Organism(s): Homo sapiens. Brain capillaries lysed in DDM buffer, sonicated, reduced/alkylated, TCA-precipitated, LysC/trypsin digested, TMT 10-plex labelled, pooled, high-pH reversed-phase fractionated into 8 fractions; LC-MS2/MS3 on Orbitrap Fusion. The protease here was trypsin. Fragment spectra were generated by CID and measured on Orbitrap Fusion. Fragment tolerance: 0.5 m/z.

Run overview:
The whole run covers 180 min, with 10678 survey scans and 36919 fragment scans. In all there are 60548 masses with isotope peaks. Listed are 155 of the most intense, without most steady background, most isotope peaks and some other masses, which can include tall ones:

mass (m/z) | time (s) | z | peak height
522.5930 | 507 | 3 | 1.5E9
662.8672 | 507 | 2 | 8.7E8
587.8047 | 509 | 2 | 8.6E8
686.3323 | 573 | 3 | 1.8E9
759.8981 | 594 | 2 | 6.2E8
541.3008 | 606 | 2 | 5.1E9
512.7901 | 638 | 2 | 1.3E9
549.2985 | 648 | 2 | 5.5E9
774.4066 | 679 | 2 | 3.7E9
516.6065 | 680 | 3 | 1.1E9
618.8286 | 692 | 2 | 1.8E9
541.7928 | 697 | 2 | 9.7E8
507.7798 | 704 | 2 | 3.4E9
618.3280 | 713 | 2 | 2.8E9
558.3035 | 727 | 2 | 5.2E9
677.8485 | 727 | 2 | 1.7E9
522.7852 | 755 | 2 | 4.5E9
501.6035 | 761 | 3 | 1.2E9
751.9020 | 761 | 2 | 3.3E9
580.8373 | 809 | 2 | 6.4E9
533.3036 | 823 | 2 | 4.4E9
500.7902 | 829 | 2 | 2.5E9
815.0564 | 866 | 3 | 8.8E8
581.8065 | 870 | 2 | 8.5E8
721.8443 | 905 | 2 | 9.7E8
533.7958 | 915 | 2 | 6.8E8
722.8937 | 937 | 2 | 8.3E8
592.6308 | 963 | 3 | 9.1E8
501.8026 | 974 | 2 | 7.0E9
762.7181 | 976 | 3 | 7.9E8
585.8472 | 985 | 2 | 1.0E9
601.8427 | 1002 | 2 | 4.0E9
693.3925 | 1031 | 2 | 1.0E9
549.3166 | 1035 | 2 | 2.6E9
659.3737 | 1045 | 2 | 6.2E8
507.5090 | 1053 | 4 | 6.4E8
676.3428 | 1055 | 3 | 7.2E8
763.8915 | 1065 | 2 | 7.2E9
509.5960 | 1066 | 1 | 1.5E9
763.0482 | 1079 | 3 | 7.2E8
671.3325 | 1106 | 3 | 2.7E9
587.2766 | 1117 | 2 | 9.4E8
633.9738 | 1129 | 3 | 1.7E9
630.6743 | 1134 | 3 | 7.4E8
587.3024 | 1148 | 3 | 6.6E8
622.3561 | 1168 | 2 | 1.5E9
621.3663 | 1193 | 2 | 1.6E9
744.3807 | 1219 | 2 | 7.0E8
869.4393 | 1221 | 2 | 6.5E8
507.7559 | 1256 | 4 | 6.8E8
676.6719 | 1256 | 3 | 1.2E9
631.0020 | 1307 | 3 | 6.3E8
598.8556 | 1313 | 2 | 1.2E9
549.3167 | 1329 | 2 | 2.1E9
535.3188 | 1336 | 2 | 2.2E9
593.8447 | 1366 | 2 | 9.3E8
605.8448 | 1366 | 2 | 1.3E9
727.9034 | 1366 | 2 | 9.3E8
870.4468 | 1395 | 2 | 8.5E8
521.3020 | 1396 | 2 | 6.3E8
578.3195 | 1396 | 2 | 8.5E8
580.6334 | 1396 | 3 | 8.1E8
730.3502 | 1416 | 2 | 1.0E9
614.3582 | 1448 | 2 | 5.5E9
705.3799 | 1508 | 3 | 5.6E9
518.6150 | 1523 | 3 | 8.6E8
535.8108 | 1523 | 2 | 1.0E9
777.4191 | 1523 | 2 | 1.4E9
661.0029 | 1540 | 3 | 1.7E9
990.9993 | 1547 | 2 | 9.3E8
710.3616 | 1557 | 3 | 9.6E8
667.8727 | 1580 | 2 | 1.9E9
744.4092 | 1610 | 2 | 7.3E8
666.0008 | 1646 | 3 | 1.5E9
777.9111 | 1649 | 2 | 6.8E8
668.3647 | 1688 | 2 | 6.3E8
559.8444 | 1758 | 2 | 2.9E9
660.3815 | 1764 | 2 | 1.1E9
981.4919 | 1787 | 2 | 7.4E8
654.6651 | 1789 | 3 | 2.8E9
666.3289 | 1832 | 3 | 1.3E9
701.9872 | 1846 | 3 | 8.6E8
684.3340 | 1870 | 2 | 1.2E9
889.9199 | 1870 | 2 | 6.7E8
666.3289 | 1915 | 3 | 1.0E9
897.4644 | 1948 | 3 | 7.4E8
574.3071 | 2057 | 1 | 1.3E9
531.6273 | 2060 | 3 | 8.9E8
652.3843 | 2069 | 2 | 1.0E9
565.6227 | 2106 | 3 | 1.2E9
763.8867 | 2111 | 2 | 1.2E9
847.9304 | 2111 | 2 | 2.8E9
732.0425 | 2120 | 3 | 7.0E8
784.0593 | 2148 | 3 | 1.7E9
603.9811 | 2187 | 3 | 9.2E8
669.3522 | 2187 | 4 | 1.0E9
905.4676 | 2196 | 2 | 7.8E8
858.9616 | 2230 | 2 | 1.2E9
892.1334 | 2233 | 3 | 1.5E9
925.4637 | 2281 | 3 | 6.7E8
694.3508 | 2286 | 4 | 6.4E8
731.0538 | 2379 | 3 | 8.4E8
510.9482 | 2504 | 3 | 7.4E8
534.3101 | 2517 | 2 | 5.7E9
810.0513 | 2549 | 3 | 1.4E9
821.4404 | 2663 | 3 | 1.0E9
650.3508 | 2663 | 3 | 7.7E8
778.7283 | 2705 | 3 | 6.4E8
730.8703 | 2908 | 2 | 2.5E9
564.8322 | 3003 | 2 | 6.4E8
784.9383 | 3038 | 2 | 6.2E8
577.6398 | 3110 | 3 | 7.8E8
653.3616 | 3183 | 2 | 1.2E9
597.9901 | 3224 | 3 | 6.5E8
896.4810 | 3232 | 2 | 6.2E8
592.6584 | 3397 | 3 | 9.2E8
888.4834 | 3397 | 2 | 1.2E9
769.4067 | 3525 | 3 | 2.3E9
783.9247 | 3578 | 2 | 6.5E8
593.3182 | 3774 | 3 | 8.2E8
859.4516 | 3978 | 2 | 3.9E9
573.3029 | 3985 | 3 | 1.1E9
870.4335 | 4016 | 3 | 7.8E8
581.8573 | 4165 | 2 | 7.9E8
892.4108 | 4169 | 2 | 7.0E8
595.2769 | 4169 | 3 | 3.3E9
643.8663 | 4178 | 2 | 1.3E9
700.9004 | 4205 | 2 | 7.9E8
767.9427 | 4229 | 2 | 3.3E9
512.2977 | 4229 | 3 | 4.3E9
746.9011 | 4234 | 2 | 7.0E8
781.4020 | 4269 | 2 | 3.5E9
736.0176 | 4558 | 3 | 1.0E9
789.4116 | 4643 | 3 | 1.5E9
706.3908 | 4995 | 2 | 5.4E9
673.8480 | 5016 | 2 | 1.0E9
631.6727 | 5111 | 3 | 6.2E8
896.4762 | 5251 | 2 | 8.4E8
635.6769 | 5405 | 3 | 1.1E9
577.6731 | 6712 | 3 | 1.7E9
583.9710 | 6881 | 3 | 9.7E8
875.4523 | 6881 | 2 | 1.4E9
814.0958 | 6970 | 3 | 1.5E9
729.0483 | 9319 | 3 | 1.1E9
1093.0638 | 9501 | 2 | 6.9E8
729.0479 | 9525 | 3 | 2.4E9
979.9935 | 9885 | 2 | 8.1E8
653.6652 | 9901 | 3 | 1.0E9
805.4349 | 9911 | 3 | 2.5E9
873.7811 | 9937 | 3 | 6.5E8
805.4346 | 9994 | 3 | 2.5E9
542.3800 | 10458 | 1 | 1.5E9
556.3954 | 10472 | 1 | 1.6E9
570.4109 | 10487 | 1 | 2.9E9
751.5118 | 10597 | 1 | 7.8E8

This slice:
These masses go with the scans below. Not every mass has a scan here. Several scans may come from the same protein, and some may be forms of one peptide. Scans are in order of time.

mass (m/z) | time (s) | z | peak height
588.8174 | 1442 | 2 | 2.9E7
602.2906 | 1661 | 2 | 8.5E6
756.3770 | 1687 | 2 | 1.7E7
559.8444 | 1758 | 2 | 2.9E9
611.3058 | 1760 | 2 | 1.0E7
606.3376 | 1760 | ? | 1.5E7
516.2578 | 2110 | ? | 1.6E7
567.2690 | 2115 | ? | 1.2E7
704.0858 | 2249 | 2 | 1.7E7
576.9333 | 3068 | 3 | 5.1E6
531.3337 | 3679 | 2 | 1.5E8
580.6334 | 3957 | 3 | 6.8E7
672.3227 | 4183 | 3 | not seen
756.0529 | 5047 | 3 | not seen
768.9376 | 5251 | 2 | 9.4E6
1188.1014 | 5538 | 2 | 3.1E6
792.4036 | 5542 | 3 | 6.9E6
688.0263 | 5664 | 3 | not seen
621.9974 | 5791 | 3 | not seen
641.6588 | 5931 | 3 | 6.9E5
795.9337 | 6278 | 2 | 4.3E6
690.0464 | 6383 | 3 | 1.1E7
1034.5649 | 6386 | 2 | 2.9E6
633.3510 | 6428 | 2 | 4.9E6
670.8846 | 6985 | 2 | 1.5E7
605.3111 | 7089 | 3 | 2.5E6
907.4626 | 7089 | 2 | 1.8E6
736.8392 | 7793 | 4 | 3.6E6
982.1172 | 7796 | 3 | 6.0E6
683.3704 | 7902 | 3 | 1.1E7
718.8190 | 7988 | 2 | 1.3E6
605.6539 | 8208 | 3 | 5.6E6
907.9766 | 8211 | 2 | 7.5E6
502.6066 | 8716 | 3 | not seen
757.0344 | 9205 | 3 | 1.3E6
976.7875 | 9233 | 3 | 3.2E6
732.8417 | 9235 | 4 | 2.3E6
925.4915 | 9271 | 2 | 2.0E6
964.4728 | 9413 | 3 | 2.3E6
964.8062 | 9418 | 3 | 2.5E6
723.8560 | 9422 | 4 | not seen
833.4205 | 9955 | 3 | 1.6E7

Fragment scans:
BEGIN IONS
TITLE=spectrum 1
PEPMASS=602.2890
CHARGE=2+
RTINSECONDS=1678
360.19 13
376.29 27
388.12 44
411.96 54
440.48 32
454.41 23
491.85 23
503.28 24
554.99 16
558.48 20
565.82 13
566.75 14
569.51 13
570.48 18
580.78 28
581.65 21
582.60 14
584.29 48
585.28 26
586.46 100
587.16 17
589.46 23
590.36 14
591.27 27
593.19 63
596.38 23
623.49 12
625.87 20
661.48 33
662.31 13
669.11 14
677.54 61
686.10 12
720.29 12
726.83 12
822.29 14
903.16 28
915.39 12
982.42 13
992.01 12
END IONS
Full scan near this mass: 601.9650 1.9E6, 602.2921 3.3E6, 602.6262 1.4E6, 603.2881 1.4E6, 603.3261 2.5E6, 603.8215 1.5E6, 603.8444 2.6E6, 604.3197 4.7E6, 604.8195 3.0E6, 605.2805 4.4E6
Proposed sequence: unassigned

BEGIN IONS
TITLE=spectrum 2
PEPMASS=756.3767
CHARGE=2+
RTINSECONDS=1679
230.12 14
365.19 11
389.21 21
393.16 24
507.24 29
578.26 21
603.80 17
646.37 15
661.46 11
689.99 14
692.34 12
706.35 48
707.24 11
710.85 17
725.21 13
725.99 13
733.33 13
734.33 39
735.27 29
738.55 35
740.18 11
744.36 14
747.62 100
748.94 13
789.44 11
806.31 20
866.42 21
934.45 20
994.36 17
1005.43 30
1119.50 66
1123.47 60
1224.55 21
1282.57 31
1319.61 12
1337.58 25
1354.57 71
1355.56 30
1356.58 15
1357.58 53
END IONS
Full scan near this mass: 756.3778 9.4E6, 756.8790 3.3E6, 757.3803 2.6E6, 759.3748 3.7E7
Proposed sequence: (tmt)-YNAQC(cam)QETIR
How sure: 99%
Next best: -
Fragment matches: y3 (389.21), y5 (646.37), y6 (806.31), y7 (934.45), y8 (1005.43), y9 (1119.50), b1 (393.16), b2 (507.24), b3 (578.26), b4 (706.35), b5 (866.42), b6 (994.36), b7 (1123.47), b8 (1224.55), b9 (1337.58), b9-18 (1319.61), a1 (365.19), p-18(2+) (747.62), b4 isotope (707.24)

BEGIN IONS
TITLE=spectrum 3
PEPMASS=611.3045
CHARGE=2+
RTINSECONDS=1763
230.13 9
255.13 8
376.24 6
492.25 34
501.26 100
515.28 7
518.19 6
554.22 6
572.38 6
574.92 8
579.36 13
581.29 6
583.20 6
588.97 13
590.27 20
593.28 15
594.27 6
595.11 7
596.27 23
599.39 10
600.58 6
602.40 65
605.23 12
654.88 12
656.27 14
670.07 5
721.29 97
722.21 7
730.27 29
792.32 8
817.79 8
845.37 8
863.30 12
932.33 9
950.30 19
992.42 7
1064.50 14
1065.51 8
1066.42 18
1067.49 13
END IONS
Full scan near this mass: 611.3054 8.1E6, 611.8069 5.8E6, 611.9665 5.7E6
Proposed sequence: (tmt)-FDNDAASPR
How sure: 99%
Next best: -
Fragment matches: y5 (501.26), y7 (730.27), b2 (492.25), b4 (721.29), b5 (792.32), b6 (863.30), b7 (950.30), y2-17 (255.13), b7-18 (932.33), p-18(2+) (602.40), b4 isotope (722.21)

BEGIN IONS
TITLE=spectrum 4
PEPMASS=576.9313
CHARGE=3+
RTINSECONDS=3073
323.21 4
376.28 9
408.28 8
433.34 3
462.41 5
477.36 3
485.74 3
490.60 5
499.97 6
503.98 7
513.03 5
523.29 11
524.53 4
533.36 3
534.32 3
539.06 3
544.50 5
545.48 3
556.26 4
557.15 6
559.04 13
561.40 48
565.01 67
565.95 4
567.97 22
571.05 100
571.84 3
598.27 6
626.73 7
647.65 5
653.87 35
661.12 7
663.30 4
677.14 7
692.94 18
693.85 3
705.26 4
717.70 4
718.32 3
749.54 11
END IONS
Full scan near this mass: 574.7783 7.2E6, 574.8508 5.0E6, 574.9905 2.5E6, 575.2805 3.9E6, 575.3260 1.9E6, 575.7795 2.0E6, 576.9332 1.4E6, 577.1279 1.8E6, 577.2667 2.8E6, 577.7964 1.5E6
Proposed sequence: FENWGAC(cam)DGGTGTK(tmt)
How sure: 45%
Next best: -
Fragment matches: y1 (376.28), y2 (477.36), y6 (749.54), b6 (705.26), y10-18(2+) (567.97), p-18(3+) (571.05)

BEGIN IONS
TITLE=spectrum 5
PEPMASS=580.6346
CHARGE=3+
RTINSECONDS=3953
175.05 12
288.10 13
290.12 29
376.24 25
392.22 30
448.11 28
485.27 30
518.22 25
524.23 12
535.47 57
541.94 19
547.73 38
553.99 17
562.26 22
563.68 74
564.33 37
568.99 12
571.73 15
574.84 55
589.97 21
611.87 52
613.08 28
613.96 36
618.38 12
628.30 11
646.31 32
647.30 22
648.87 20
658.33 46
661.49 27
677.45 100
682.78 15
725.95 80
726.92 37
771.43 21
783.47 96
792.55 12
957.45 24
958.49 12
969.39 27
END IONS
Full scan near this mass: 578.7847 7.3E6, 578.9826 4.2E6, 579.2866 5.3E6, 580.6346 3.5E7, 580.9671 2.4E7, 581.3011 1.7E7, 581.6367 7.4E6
Proposed sequence: (tmt)-SMPLIGEHQVEDR
How sure: 99%
Next best: -
Fragment matches: y1 (175.05), y2 (290.12), y4 (518.22), y5 (646.31), y6(2+) (392.22), y8 (969.39), y8(2+) (485.27), y9(2+) (541.94), b2 (448.11), b4 (658.33), b5 (771.43), b7 (957.45), b8(2+) (547.73), b9(2+) (611.87), b10(2+) (661.49), b11(2+) (725.95), y5-18 (628.30), b12(2+) or y6 (783.47), p-18(3+) (574.84), b7 isotope (958.49)

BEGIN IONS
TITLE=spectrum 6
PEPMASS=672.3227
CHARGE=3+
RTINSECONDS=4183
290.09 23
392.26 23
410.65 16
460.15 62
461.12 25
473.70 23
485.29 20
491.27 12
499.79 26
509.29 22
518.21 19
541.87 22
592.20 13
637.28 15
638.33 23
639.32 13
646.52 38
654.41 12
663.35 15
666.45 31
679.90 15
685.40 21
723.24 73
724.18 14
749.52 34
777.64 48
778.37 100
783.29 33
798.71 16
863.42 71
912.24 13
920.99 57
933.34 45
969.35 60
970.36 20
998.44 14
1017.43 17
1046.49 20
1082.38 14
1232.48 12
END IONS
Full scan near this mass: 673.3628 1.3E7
Relative to scan 5, the neutral mass is about 275.06 Da heavier. Recurring here: that scan's y2, y4, y6(2+), y8, y8(2+) and y9(2+). Shifted by that mass, divided by the ion's charge: that scan's b2 to 723.24 (b4 here), b4 to 933.34 (b6 here), b5 to 1046.49 (b7 here), b7 to 1232.48 (b9 here), b8(2+) to 685.40 (b10(2+) here).
Proposed sequence: (tmt)-DC(cam)SMPLIGEHQVEDR
How sure: 99%
Next best: -
Fragment matches: y2 (290.09), y4 (518.21), y6 (783.29), y6(2+) (392.26), y8 (969.35), y8(2+) (485.29), y9 (1082.38), y9(2+) (541.87), y11(2+) (646.52), b3 (592.20), b4 (723.24), b5(2+) (410.65), b6 (933.34), b7 (1046.49), b9 (1232.48), b10(2+) (685.40), b11(2+) (749.52), b12(2+) (798.71), b13(2+) (863.42), b14(2+) (920.99), p-18(3+) (666.45), b4 isotope (724.18), y8 isotope (970.36)

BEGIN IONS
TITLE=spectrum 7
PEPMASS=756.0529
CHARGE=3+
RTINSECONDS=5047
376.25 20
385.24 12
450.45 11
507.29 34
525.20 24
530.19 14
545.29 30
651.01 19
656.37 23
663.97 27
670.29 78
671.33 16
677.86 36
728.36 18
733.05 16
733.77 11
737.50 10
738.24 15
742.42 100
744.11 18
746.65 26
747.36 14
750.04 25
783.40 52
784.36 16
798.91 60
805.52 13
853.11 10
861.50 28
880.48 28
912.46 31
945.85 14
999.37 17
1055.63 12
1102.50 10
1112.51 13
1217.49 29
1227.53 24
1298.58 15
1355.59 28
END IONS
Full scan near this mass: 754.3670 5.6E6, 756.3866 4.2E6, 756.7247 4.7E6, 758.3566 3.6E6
Proposed sequence: (tmt)-SLDGASVNEN(deam)HEIYMK(tmt)
How sure: 90%
Next best: (tmt)-SLDGASVN(deam)ENHEIYMK(tmt) (5%)
Fragment matches for the first candidate: y1 (376.25), y2 (507.29), y3 (670.29), y4 (783.40), y5 (912.46), y6(2+) (525.20), y13(2+) (861.50), b3 (545.29), b9 (1102.50), b10 (1217.49), b11(2+) (677.86), b12(2+) (742.42), b13(2+) (798.91), b14(2+) (880.48), b15(2+) (945.85), b12-17(2+) or b12-18(2+) (733.77), p-18(3+) (750.04), y3 isotope (671.33), y4 isotope (784.36)

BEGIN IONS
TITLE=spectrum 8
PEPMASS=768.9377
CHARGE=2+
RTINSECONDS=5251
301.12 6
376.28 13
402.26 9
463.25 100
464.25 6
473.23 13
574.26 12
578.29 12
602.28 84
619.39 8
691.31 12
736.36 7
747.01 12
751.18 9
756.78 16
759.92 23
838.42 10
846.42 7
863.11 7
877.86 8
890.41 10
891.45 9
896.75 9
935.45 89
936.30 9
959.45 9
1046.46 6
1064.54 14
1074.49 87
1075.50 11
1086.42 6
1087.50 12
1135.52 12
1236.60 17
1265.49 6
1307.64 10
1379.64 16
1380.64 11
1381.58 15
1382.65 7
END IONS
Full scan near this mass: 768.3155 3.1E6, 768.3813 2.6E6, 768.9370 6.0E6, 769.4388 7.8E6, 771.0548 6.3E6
Proposed sequence: (tmt)-ATAEPFIDSK(tmt)
How sure: 99%
Next best: -
Fragment matches: y1 (376.28), y2 (463.25), y3 (578.29), y4 (691.31), y5 (838.42), y6 (935.45), y7 (1064.54), y8 (1135.52), y9 (1236.60), b1 (301.12), b2 (402.26), b3 (473.23), b4 (602.28), b6 (846.42), b7 (959.45), b8 (1074.49), a4 (574.26), p-18(2+) (759.92), y2 isotope (464.25), y6 isotope (936.30), b8 isotope (1075.50)

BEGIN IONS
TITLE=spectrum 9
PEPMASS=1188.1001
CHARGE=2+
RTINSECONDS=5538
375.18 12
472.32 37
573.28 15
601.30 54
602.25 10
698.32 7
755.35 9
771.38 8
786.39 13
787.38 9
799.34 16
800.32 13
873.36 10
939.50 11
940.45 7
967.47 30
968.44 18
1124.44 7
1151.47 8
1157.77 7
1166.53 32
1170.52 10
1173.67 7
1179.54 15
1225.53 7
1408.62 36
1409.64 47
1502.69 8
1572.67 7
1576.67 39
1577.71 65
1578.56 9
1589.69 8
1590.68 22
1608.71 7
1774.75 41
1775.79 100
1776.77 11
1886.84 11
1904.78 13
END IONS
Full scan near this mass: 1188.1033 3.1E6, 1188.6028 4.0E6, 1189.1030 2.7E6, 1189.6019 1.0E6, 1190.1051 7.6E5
Proposed sequence: (tmt)-LEEPTPAPSTSYSPQADSLR
How sure: 90%
Next best: -
Fragment matches: y3 (375.18), y7 (786.39), y8 (873.36), y13 (1408.62), y15 (1576.67), y17 (1774.75), b2 (472.32), b3 (601.30), b4 (698.32), b5 (799.34), b7 (967.47), b9 (1151.47), b12 (1502.69), b13 (1589.69), y18-17 (1886.84), b13-17 (1572.67), a3 (573.28), a5 (771.38), a7 (939.50), b3 isotope (602.25), b7 isotope (968.44)

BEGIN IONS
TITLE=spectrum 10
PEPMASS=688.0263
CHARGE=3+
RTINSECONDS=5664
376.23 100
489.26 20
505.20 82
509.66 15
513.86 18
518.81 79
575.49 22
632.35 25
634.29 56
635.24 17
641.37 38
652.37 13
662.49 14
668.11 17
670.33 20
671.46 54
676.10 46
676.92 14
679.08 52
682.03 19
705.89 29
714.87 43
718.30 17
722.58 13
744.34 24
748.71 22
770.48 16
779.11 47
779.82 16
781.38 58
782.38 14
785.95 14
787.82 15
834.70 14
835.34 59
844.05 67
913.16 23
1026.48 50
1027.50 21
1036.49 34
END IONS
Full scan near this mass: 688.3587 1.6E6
Proposed sequence: SRGPATVEDLPSAFEEK(tmt)
How sure: 90%
Next best: -
Fragment matches: y1 (376.23), y2 (505.20), y3 (634.29), y4 (781.38), y7 (1036.49), y7(2+) (518.81), y8(2+) (575.49), b10 (1026.48), b10(2+) (513.86), b13(2+) (641.37), b14(2+) (714.87), b15(2+) (779.11), b16(2+) (844.05), b7-17 (652.37), b13-18(2+) (632.35), b14-18(2+) (705.89), b15-18(2+) (770.48), p-18(3+) (682.03), y3 isotope (635.24), y4 isotope (782.38), b10 isotope (1027.50)

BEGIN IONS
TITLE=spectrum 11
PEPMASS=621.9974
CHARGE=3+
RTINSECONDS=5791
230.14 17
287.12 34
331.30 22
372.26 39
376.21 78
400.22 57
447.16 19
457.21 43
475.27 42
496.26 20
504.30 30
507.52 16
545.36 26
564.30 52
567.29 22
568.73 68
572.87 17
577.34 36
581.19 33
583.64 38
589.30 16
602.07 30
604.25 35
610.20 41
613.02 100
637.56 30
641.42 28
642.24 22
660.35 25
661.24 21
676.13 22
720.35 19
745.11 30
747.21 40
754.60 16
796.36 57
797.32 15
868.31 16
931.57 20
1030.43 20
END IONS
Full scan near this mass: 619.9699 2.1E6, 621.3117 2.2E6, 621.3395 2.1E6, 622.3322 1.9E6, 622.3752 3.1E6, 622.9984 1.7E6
Proposed sequence: SWTAVDTAAQISEQK(tmt)
How sure: 90%
Next best: -
Fragment matches: y1 (376.21), y2 (504.30), y4 (720.35), y13(2+) (796.36), b5 (545.36), b11(2+) (572.87), b14(2+) (745.11), b7-18(2+) (372.26), b6 or y10(2+) (660.35)

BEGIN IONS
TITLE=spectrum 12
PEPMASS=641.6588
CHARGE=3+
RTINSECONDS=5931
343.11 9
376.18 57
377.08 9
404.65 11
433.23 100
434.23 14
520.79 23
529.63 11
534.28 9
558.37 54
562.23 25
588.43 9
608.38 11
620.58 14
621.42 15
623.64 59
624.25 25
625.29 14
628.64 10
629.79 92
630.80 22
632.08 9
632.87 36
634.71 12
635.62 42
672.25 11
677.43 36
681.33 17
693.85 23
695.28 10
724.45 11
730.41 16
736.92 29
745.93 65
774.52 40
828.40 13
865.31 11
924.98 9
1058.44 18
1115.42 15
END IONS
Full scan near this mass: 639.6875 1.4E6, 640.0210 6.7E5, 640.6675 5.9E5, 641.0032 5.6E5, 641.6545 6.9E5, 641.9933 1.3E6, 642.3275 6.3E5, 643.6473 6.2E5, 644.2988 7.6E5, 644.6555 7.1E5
Proposed sequence: (tmt)-LPQMETEGMDEGK(tmt)
How sure: 99%
Next best: -
Fragment matches: y1 (376.18), y2 (433.23), y3 (562.23), y4 (677.43), y5(2+) (404.65), y6 (865.31), b1 (343.11), b5 (828.40), b7 (1058.44), b7(2+) (529.63), b8 (1115.42), b8(2+) (558.37), b9(2+) (623.64), b11(2+) (745.93), b12(2+) (774.52), b7-18(2+) (520.79), b10-18(2+) (672.25), b11-18(2+) (736.92), b4-18 or b10(2+) (681.33), p-18(3+) (635.62), y1 isotope (377.08), y2 isotope (434.23)

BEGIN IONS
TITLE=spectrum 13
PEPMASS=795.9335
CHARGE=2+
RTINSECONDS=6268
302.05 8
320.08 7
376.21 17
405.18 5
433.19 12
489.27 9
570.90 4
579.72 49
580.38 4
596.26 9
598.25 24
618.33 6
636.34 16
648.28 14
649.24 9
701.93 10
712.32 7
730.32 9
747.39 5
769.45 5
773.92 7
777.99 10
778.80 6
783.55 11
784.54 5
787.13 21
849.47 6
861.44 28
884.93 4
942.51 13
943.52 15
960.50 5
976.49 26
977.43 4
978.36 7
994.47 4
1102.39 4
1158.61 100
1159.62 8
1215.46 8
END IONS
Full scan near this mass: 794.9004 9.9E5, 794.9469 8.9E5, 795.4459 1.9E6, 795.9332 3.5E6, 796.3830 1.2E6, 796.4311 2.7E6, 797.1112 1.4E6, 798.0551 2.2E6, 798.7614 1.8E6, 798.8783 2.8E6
Proposed sequence: TSMLPTVNEELK(tmt)
How sure: 99%
Next best: -
Fragment matches: y1 (376.21), y2 (489.27), y3 (618.33), y4 (747.39), y5 (861.44), y6 (960.50), y8 (1158.61), y8(2+) (579.72), y9(2+) (636.34), y10(2+) (701.93), b3 (320.08), b4 (433.19), b7 (730.32), b10 (1102.39), b11 (1215.46), y6-18 (942.51), y6-17 (943.52), y8-18(2+) (570.90), b3-18 (302.05), b7-18 (712.32), a4 (405.18), p-18(2+) (787.13), y8 isotope (1159.62)

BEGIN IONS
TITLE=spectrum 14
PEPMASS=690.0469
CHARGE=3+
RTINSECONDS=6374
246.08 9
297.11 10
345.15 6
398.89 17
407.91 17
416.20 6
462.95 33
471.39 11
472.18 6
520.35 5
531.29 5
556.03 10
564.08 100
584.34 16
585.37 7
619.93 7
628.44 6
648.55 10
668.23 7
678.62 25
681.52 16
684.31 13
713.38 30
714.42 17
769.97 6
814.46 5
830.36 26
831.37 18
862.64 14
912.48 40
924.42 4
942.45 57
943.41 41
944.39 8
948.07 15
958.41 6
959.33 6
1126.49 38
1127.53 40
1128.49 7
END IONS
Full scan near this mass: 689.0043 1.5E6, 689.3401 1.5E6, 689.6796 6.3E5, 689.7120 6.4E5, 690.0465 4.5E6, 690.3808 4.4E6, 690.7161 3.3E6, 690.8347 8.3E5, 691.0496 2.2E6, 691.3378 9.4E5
Proposed sequence: (tmt)-AVAIETQPAQGELDAVAR
How sure: 99%
Next best: -
Fragment matches: y2 (246.08), y3 (345.15), y4 (416.20), y5 (531.29), y8 (830.36), y9 (958.41), y11 (1126.49), y11(2+) (564.08), y13(2+) (678.62), b4 (584.34), b5 (713.38), b6 (814.46), b6(2+) (407.91), b7 (942.45), b8(2+) (520.35), b9(2+) (556.03), b10(2+) (619.93), b11(2+) (648.55), b15(2+) (862.64), b16(2+) (912.48), b7-18 (924.42), b3 or y9-17(2+) (471.39), p-18(3+) (684.31), b4 isotope (585.37), b5 isotope (714.42), y8 isotope (831.37), b7 isotope (943.41)

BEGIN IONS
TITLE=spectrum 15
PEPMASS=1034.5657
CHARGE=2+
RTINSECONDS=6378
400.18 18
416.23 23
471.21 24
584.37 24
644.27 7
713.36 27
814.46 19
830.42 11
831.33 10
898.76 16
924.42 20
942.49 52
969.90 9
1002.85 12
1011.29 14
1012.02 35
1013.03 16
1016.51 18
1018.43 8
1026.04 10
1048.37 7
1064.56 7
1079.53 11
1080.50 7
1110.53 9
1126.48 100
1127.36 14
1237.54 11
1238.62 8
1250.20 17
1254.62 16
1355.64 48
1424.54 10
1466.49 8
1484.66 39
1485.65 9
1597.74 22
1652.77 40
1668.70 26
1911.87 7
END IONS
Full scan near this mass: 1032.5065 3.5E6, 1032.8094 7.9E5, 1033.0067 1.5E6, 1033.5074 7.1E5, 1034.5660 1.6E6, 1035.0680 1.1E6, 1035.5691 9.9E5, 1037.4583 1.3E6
Same neutral mass as scan 14, in a different charge state and at about the same time. The peaks in common include scan 14's b4, b5, b6, b7, y4, y8 and y11.
Proposed sequence: (tmt)-AVAIETQPAQGELDAVAR
How sure: 99%
Next best: -
Fragment matches: y4 (416.23), y6 (644.27), y8 (830.42), y11 (1126.48), y12 (1254.62), y13 (1355.64), y14 (1484.66), y15 (1597.74), y16 (1668.70), b2 (400.18), b3 (471.21), b4 (584.37), b5 (713.36), b6 (814.46), b7 (942.49), b9 (1110.53), b12 (1424.54), b14 (1652.77), y12-17 (1237.54), y14-18 (1466.49), b7-18 (924.42), y11 isotope (1127.36), y14 isotope (1485.65)

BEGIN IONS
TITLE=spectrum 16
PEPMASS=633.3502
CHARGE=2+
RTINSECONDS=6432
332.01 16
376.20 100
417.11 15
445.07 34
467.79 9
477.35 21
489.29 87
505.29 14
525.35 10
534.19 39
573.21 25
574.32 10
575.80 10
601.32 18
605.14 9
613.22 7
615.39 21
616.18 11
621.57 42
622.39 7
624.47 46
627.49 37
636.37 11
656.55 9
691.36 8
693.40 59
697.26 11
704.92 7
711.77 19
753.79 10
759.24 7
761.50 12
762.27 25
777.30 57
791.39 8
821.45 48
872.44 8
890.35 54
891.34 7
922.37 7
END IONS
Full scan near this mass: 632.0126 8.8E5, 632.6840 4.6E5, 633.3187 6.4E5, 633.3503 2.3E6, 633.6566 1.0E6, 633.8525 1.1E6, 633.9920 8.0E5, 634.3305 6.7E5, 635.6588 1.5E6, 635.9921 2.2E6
Proposed sequence: DTDIQGFLK(tmt)
How sure: 99%
Next best: -
Fragment matches: y1 (376.20), y2 (489.29), y3 (636.37), y4 (693.40), y5 (821.45), y6(2+) (467.79), y7(2+) (525.35), y8(2+) (575.80), b3 (332.01), b4 (445.07), b5 (573.21), b7 (777.30), b8 (890.35), b6-17 (613.22), b7-18 (759.24), b8-18 (872.44), a4 (417.11), p-18(2+) (624.47), b5 isotope (574.32), b8 isotope (891.34)

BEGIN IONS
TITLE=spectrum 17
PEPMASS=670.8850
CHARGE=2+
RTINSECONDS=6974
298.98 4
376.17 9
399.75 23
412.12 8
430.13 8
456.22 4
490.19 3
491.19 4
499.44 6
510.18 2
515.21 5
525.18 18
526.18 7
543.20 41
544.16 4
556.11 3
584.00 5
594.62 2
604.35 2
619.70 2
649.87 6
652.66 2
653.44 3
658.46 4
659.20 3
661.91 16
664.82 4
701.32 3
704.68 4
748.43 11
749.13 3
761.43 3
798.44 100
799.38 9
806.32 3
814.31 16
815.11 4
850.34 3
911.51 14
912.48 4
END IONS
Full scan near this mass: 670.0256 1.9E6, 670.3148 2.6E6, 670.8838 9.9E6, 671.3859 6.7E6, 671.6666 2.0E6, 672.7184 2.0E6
Proposed sequence: DNSILPPLDK(tmt)
How sure: 99%
Next best: -
Fragment matches: y1 (376.17), y2 (491.19), y3 (604.35), y4 (701.32), y5 (798.44), y5(2+) (399.75), y6 (911.51), y6(2+) (456.22), b4 (430.13), b5 (543.20), b8 (850.34), b3-18 (298.98), b4-18 (412.12), b5-18 (525.18), a5 (515.21), p-18(2+) (661.91), b5 isotope (544.16), y5 isotope (799.38), y6 isotope (912.48)

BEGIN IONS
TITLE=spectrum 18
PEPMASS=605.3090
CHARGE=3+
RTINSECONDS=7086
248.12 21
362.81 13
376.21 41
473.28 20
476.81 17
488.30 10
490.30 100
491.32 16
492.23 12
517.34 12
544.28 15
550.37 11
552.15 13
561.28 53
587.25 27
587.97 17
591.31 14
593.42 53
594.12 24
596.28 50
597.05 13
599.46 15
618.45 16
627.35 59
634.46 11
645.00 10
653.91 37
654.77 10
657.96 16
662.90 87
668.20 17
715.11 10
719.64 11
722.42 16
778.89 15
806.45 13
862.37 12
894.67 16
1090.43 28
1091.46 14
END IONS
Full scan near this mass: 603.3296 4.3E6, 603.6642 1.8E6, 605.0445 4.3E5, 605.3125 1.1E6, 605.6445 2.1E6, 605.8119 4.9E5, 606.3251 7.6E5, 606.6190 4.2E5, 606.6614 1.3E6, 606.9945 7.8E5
Proposed sequence: EQLENTFLDYANK(tmt)
How sure: 99%
Next best: -
Fragment matches: y1 (376.21), y2 (490.30), y3 (561.28), y4(2+) (362.81), y6(2+) (476.81), y7(2+) (550.37), y9(2+) (657.96), y10(2+) (722.42), y11(2+) (778.89), b6 (715.11), b7 (862.37), b8(2+) (488.30), b9 (1090.43), b10(2+) (627.35), b11(2+) (662.90), b12(2+) (719.64), y2-17 (473.28), y3-17 (544.28), b5-18 (596.28), b10-18(2+) (618.45), b11-18(2+) (653.91), p-18(3+) (599.46), y2 isotope (491.32), b9 isotope (1091.46)

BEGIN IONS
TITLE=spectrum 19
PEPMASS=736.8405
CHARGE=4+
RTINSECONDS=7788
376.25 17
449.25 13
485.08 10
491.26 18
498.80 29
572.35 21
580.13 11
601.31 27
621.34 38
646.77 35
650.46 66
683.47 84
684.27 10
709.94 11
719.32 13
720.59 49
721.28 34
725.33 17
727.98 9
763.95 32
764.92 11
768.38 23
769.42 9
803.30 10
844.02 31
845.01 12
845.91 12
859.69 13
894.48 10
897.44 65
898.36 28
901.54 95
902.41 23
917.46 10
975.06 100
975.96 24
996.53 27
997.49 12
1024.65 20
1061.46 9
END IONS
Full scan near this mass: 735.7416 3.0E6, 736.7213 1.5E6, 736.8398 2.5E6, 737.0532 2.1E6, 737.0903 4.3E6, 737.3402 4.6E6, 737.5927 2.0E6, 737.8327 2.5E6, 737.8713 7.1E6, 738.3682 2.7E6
Proposed sequence: (tmt)-DYIFEVM(ox)DC(cam)SM(ox)PLIGEHQVEDR
How sure: 90%
Next best: -
Fragment matches: y11(2+) (646.77), y12(2+) (720.59), y13(2+) (763.95), y14(2+) (844.02), y15(2+) (901.54), y15(3+) (601.31), y16(2+) (975.06), y16(3+) (650.46), y17(2+) (1024.65), y17(3+) (683.47), b3 (621.34), b4 (768.38), b5 (897.44), b6 (996.53), y7-18 (894.48), b4 isotope (769.42), b5 isotope (898.36), b6 isotope (997.49)

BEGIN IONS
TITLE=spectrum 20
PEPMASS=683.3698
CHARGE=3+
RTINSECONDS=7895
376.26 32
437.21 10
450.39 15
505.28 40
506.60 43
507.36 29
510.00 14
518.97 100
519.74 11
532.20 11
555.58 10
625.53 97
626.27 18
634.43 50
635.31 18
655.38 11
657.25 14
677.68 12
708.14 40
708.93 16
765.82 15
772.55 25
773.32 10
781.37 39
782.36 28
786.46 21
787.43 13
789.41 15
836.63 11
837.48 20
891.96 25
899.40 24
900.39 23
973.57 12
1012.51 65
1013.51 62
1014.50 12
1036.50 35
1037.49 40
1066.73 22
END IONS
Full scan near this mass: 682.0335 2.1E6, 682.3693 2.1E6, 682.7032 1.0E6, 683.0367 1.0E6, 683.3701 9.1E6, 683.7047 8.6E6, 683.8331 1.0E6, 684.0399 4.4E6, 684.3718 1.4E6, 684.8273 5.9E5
Relative to scan 10, the neutral mass is about 13.97 Da lighter. The peaks in common include scan 10's y1, y2, y4, y7 and y7(2+). Moved by the same mass, divided by the ion's charge: that scan's b10 to 1012.51 (b8 here), b10(2+) to 506.60 (b8(2+) here), b14(2+) to 708.14 (b12(2+) here), b15(2+) to 772.55 (b13(2+) here).
Proposed sequence: (tmt)-GPATVEDLPSAFEEK(tmt)
How sure: 99%
Next best: -
Fragment matches: y1 (376.26), y2 (505.28), y4 (781.37), y7 (1036.50), y7(2+) (518.97), b5 (655.38), b7 (899.40), b7(2+) (450.39), b8 (1012.51), b8(2+) (506.60), b9(2+) (555.58), b12(2+) (708.14), b13(2+) (772.55), b3-18 (437.21), b11-18(2+) (625.53), y3 or b11(2+) (634.43), p-18(3+) (677.68)

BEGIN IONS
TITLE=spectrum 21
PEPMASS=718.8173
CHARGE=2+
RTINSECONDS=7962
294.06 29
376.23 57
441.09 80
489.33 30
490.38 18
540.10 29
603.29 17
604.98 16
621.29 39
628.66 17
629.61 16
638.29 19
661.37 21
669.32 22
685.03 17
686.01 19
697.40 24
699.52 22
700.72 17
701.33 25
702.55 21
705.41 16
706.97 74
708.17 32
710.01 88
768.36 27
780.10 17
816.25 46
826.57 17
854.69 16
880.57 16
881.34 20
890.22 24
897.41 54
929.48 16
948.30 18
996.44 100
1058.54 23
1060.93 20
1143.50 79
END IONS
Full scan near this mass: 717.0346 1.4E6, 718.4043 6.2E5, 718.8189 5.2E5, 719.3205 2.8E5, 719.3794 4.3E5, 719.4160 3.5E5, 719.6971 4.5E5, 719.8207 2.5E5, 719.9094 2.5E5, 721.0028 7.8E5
Compared with scan 19, the neutral mass is about 1507.71 Da lighter. Shared peaks include scan 19's b3, b4, b5 and b6.
Proposed sequence: (tmt)-DYIFEVM(ox)DC(cam)
How sure: 99%
Next best: -
Fragment matches: y2 (294.06), y3 (441.09), y4 (540.10), y5 (669.32), y6 (816.25), y7 (929.48), b3 (621.29), b4 (768.36), b5 (897.41), b6 (996.44), b7 (1143.50), b3-18 (603.29), p-18(2+) (710.01)

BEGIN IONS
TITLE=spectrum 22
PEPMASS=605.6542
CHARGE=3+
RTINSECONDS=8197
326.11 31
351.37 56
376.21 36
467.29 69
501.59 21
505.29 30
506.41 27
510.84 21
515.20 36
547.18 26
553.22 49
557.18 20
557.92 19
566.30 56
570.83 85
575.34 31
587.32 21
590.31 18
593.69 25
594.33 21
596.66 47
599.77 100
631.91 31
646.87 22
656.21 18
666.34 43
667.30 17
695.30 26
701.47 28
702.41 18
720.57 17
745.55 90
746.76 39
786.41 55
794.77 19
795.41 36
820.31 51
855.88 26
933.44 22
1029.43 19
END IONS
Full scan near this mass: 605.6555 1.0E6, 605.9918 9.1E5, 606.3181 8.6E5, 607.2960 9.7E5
Proposed sequence: (tmt)-VEQAEFSELNLVAH
How sure: 90%
Next best: -
Fragment matches: y3 (326.11), y5 (553.22), y6 (666.34), y7 (795.41), y9 (1029.43), y9(2+) (515.20), b5 (786.41), b6 (933.44), b7(2+) (510.84), b8(2+) (575.34), b9(2+) (631.91), b11(2+) (745.55), b12(2+) (794.77), b8-18(2+) (566.30), p-18(3+) (599.77), y6 isotope (667.30)

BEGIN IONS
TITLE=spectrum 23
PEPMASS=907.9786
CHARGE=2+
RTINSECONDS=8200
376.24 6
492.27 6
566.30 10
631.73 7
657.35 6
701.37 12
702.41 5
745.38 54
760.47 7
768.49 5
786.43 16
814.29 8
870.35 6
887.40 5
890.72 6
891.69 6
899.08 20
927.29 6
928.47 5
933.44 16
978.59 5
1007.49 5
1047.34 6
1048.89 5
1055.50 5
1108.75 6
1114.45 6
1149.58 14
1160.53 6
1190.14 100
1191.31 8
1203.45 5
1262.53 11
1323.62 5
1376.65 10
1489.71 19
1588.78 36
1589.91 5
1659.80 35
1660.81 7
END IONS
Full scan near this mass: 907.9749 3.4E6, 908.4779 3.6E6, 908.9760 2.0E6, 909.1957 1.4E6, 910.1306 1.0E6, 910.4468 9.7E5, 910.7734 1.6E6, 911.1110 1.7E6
Proposed sequence: (tmt)-VEQAEFSELNLVAH
How sure: 99%
Next best: -
Fragment matches: b4 (657.35), b5 (786.43), b6 (933.44), b8 (1149.58), b9 (1262.53), b10 (1376.65), b11 (1489.71), b12 (1588.78), b13 (1659.80), b5-18 (768.49), p-18(2+) (899.08), b12 isotope (1589.91), b13 isotope (1660.81)

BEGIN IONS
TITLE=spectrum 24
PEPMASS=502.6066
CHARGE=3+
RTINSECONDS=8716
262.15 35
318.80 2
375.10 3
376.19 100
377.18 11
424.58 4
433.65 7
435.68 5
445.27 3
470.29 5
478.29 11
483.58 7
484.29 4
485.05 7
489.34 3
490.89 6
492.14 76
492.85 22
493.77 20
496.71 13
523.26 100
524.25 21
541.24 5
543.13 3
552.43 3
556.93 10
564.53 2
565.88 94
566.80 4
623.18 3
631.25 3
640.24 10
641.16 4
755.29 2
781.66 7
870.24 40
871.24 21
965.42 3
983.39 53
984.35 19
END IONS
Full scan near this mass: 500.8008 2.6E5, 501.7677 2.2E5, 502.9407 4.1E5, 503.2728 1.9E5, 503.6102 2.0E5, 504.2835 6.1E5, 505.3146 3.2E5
Proposed sequence: SPNELVDDLFK(tmt)
How sure: 99%
Next best: -
Fragment matches: y1 (376.19), y2 (523.26), y3(2+) (318.80), y5(2+) (433.65), b5 (541.24), b6 (640.24), b7 (755.29), b8 (870.24), b8(2+) (435.68), b9 (983.39), b9(2+) (492.14), b10(2+) (565.88), b10-18(2+) (556.93), y2(2+) or b5-18(2+) (262.15), p-18(3+) (496.71), y1 isotope (377.18), y2 isotope (524.25), b6 isotope (641.16), b8 isotope (871.24), b9 isotope (984.35)

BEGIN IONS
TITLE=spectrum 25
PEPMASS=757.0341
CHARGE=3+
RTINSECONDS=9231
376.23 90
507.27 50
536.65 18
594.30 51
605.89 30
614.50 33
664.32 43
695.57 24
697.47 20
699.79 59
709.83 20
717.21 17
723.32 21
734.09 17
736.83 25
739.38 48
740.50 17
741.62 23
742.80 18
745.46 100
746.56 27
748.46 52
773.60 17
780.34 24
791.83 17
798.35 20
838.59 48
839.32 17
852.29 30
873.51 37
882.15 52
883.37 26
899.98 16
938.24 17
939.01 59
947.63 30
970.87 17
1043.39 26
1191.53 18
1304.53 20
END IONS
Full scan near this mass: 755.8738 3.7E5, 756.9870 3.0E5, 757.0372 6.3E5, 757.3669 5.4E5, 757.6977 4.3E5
Proposed sequence: ELGGESNFGDALLDAGESMK(tmt)
How sure: 90%
Next best: -
Fragment matches: y1 (376.23), y2 (507.27), y3 (594.30), y4 (723.32), y5 (780.34), y13(2+) (791.83), b15(2+) (745.46), b17(2+) (838.59), b18(2+) (882.15), b19(2+) (947.63), b15-18(2+) or b15-17(2+) (736.83)

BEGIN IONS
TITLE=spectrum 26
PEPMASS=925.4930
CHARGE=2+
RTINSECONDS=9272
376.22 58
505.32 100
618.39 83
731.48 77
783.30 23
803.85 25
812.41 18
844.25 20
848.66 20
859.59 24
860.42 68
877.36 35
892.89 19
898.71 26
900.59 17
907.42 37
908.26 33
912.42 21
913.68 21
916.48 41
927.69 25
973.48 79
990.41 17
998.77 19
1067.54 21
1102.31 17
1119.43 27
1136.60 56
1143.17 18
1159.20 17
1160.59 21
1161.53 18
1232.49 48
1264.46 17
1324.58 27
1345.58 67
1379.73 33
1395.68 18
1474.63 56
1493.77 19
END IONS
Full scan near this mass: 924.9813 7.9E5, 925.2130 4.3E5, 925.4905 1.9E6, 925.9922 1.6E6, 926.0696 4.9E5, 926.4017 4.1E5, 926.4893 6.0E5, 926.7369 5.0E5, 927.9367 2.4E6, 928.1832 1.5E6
Proposed sequence: DQLNDQYLELLEK(tmt)
How sure: 99%
Next best: -
Fragment matches: y1 (376.22), y2 (505.32), y3 (618.39), y4 (731.48), y5 (860.42), y6 (973.48), y7 (1136.60), y9 (1379.73), y10 (1493.77), y11(2+) (803.85), b7 (877.36), b8 (990.41), b9 (1119.43), b10 (1232.49), b11 (1345.58), b12 (1474.63), b9-17 (1102.31), p-18(2+) (916.48)

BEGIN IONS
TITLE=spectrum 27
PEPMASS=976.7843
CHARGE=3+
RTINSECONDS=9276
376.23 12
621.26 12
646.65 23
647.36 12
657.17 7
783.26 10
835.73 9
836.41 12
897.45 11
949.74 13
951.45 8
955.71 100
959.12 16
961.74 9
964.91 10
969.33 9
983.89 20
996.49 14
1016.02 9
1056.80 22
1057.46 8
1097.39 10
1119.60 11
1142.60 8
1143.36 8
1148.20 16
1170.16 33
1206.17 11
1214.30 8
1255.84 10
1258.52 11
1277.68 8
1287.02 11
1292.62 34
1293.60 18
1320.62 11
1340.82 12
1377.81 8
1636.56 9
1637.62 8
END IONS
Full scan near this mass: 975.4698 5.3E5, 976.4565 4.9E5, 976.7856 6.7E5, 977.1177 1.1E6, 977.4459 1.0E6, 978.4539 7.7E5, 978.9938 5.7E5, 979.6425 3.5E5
Compared with scan 19, this peptide measures about 16.00 Da lighter. Recurring here: scan 19's b3, b5, b6 and y11(2+). Shifted by that mass, divided by the ion's charge: that scan's y14(2+) to 835.73.
Proposed sequence: (tmt)-DYIFEVM(ox)DC(cam)SMPLIGEHQVEDR
How sure: 98%
Next best: -
Fragment matches: y6 (783.26), y8 (969.33), y11(2+) (646.65), y14(2+) (835.73), b3 (621.26), b5 (897.45), b6 (996.49), b8 (1258.52), b11 (1636.56), b18(2+) (1206.17), b19(2+) (1255.84), b21(2+) (1377.81), y8-18 (951.45), y11 or y21(2+) (1292.62), b11 isotope (1637.62)

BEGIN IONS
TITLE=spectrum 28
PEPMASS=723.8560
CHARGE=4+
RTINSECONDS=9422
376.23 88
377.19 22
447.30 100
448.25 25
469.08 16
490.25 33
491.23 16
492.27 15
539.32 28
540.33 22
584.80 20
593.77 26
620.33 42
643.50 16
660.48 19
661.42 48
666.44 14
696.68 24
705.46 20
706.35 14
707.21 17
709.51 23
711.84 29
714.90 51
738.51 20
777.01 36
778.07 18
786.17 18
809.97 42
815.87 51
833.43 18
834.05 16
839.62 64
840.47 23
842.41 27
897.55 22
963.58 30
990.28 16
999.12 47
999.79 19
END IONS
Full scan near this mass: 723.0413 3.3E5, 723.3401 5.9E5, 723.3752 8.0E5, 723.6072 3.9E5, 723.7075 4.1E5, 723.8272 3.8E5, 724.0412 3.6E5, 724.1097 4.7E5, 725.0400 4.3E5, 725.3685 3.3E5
Proposed sequence: (tmt)-DEFTNTC(cam)AADSEIELAYADVAK(tmt) isolated at M+1
How sure: 90%
Next best: -
Fragment matches: y1 (376.23), y2 (447.30), y4 (661.42), b12(2+) (786.17), b13(2+) (842.41), b15(2+) (963.58), b16(2+) (999.12), b12-18(2+) (777.01), b13-18(2+) (833.43), y1 isotope (377.19), y2 isotope (448.25)

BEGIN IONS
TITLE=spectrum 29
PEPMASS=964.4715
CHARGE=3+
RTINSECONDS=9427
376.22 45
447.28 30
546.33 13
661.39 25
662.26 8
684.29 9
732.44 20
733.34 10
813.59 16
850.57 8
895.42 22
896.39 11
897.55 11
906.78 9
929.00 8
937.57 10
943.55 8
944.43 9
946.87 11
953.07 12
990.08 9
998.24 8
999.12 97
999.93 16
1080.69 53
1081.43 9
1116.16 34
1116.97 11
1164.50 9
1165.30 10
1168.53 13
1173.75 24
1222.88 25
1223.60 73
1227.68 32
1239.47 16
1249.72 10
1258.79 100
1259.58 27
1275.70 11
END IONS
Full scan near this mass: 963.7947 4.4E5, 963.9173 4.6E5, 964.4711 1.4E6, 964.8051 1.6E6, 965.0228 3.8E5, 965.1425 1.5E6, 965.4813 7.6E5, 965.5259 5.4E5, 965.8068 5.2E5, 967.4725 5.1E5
Proposed sequence: (tmt)-DEFTNTC(cam)AADSEIELAYADVAK(tmt)
How sure: 90%
Next best: -
Fragment matches: y1 (376.22), y2 (447.28), y3 (546.33), y4 (661.39), y5 (732.44), y6 (895.42), b8 (1168.53), b9 (1239.47), b14(2+) (906.78), b16(2+) (999.12), b17(2+) (1080.69), b18(2+) (1116.16), b19(2+) (1173.75), b20(2+) (1222.88), b21(2+) (1258.79), b16-18(2+) (990.08), b19-18(2+) (1164.50), b21-18(2+) (1249.72), y4 isotope (662.26), y5 isotope (733.34), y6 isotope (896.39)

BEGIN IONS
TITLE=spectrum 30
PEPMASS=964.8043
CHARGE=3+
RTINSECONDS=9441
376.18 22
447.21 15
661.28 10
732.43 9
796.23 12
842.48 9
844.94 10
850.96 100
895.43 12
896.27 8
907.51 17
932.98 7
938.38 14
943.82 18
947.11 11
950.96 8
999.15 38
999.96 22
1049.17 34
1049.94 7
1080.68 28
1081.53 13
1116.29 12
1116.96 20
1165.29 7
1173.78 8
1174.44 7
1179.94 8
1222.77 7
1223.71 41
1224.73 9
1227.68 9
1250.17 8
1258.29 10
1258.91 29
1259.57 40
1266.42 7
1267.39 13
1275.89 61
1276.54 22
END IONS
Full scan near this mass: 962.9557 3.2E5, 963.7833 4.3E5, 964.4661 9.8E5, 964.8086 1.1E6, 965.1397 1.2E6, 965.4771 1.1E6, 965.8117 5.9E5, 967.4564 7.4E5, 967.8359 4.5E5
Relative to scan 29, the neutral mass is about 1.00 Da heavier. Shared peaks include scan 29's b16(2+), b19(2+), b21(2+), y1, y2, y4, y5 and y6.
Proposed sequence: (tmt)-DEFTN(deam)TC(cam)AADSEIELAYADVAK(tmt)
How sure: 80%
Next best: -
Fragment matches: y1 (376.18), y2 (447.21), y4 (661.28), y5 (732.43), y6 (895.43), b6 (938.38), b14(2+) (907.51), b16(2+) (999.15), b18(2+) (1116.96), b19(2+) (1173.78), b20(2+) (1223.71), b21(2+) (1258.91), b21-18(2+) (1250.17), y6 isotope (896.27)

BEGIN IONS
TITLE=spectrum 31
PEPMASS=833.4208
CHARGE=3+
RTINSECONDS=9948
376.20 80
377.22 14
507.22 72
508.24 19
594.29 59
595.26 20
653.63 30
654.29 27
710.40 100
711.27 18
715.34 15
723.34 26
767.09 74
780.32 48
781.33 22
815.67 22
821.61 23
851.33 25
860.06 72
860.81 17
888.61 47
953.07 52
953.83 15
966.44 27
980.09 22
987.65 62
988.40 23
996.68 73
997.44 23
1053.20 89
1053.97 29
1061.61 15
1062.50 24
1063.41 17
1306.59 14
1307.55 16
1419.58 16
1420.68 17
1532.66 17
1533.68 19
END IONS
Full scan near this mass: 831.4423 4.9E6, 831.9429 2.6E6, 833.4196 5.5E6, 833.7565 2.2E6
Compared with scan 25, this peptide measures about 229.16 Da heavier. Shared peaks include that scan's y1, y2, y3, y4 and y5. Moved by the same mass, divided by the ion's charge: that scan's b15(2+) to 860.06, b17(2+) to 953.07, b18(2+) to 996.68.
Proposed sequence: (tmt)-ELGGESNFGDALLDAGESMK(tmt)
How sure: 99%
Next best: -
Fragment matches: y1 (376.20), y2 (507.22), y3 (594.29), y4 (723.34), y5 (780.32), y6 (851.33), y7 (966.44), b5 (715.34), b11 (1306.59), b11(2+) (653.63), b12 (1419.58), b12(2+) (710.40), b13 (1532.66), b13(2+) (767.09), b15(2+) (860.06), b16(2+) (888.61), b17(2+) (953.07), b18(2+) (996.68), b18-18(2+) (987.65), b19-18(2+) (1053.20), y1 isotope (377.22), y2 isotope (508.24), y3 isotope (595.26), y5 isotope (781.33), b12 isotope (1420.68), b13 isotope (1533.68)

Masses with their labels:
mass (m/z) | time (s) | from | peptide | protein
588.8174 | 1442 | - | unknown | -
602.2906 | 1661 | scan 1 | unknown | -
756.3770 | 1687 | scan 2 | (tmt)-YNAQC(cam)QETIR | MDK
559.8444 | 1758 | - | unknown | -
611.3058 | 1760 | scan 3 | (tmt)-FDNDAASPR | HLA-E
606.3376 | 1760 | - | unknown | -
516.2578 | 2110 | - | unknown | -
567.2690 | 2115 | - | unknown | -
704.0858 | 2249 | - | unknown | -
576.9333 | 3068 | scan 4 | FENWGAC(cam)DGGTGTK(tmt) (only a guess) | MDK, if the peptide is right
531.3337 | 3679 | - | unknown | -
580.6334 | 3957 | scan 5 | (tmt)-SMPLIGEHQVEDR | SYN2
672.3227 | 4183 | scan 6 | (tmt)-DC(cam)SMPLIGEHQVEDR | SYN2
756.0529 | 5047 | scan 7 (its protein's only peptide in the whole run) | (tmt)-SLDGASVNEN(deam)HEIYMK(tmt) (site uncertain) | EPB41L3 (or a close relative) (rests on one peptide)
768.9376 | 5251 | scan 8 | (tmt)-ATAEPFIDSK(tmt) | SYN2
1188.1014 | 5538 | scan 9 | (tmt)-LEEPTPAPSTSYSPQADSLR | TJP1
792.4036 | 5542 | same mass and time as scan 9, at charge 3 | (tmt)-LEEPTPAPSTSYSPQADSLR | TJP1
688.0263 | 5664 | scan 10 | SRGPATVEDLPSAFEEK(tmt) | GIPC1
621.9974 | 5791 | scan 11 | SWTAVDTAAQISEQK(tmt) | HLA-E
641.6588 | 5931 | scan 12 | (tmt)-LPQMETEGMDEGK(tmt) | UBR4
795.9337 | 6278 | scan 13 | TSMLPTVNEELK(tmt) | CALHM5
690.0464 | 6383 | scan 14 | (tmt)-AVAIETQPAQGELDAVAR | MAP6
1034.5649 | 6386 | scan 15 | (tmt)-AVAIETQPAQGELDAVAR | MAP6
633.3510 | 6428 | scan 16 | DTDIQGFLK(tmt) | NUP93
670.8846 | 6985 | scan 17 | DNSILPPLDK(tmt) | TJP1
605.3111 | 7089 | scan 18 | EQLENTFLDYANK(tmt) | CALHM5
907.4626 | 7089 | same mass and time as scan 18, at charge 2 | EQLENTFLDYANK(tmt) | CALHM5
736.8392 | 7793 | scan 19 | (tmt)-DYIFEVM(ox)DC(cam)SM(ox)PLIGEHQVEDR | SYN2
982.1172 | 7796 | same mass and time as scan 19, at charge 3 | (tmt)-DYIFEVM(ox)DC(cam)SM(ox)PLIGEHQVEDR | SYN2
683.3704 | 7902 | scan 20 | (tmt)-GPATVEDLPSAFEEK(tmt) | GIPC1
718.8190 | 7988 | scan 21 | (tmt)-DYIFEVM(ox)DC(cam) | SYN2
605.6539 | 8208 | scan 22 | (tmt)-VEQAEFSELNLVAH | SYN2
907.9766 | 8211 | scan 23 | (tmt)-VEQAEFSELNLVAH | SYN2
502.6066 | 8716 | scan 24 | SPNELVDDLFK(tmt) | NSFL1C
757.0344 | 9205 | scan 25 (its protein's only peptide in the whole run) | ELGGESNFGDALLDAGESMK(tmt) | SH3GL1 (rests on one peptide)
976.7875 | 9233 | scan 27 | (tmt)-DYIFEVM(ox)DC(cam)SMPLIGEHQVEDR | SYN2
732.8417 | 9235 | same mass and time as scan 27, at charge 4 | (tmt)-DYIFEVM(ox)DC(cam)SMPLIGEHQVEDR | SYN2
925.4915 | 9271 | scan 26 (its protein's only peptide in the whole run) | DQLNDQYLELLEK(tmt) | CCDC93 (rests on one peptide)
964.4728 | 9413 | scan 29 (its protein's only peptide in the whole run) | (tmt)-DEFTNTC(cam)AADSEIELAYADVAK(tmt) | CLIC5 (rests on one peptide)
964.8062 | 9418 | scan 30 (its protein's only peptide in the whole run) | (tmt)-DEFTN(deam)TC(cam)AADSEIELAYADVAK(tmt) (uncertain) | CLIC5, if the peptide is right (rests on one peptide)
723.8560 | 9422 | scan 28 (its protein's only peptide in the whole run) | (tmt)-DEFTNTC(cam)AADSEIELAYADVAK(tmt) isolated at M+1 | CLIC5 (rests on one peptide)
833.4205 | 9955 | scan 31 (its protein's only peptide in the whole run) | (tmt)-ELGGESNFGDALLDAGESMK(tmt) | SH3GL1 (rests on one peptide)

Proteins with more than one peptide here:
- Scans 3 and 11: 2 peptides of HLA class I histocompatibility antigen, alpha chain E (HLA-E, P13747). These scans cover residues 57-65 and 153-167 of its 358 residues.
- Scans 5, 6, 8, 19, 21, 22, 23 and 27: 6 peptides of Synapsin-2 (SYN2, Q92777). These scans cover residues 143-156, 302-311 and 382-403 of its 582 residues.
- Scans 9 and 17: 2 peptides of Tight junction protein 1 (TJP1, Q07157). These scans cover residues 956-975 and 1678-1687 of its 1748 residues.
- Scans 10 and 20: 2 peptides of PDZ domain-containing protein GIPC1 (GIPC1, O14908). These scans cover residues 247-263 of its 333 residues.
- Scans 13 and 18: 2 peptides of Calcium homeostasis modulator protein 5 (CALHM5, Q8N5C1). These scans cover residues 161-172 and 224-236 of its 309 residues.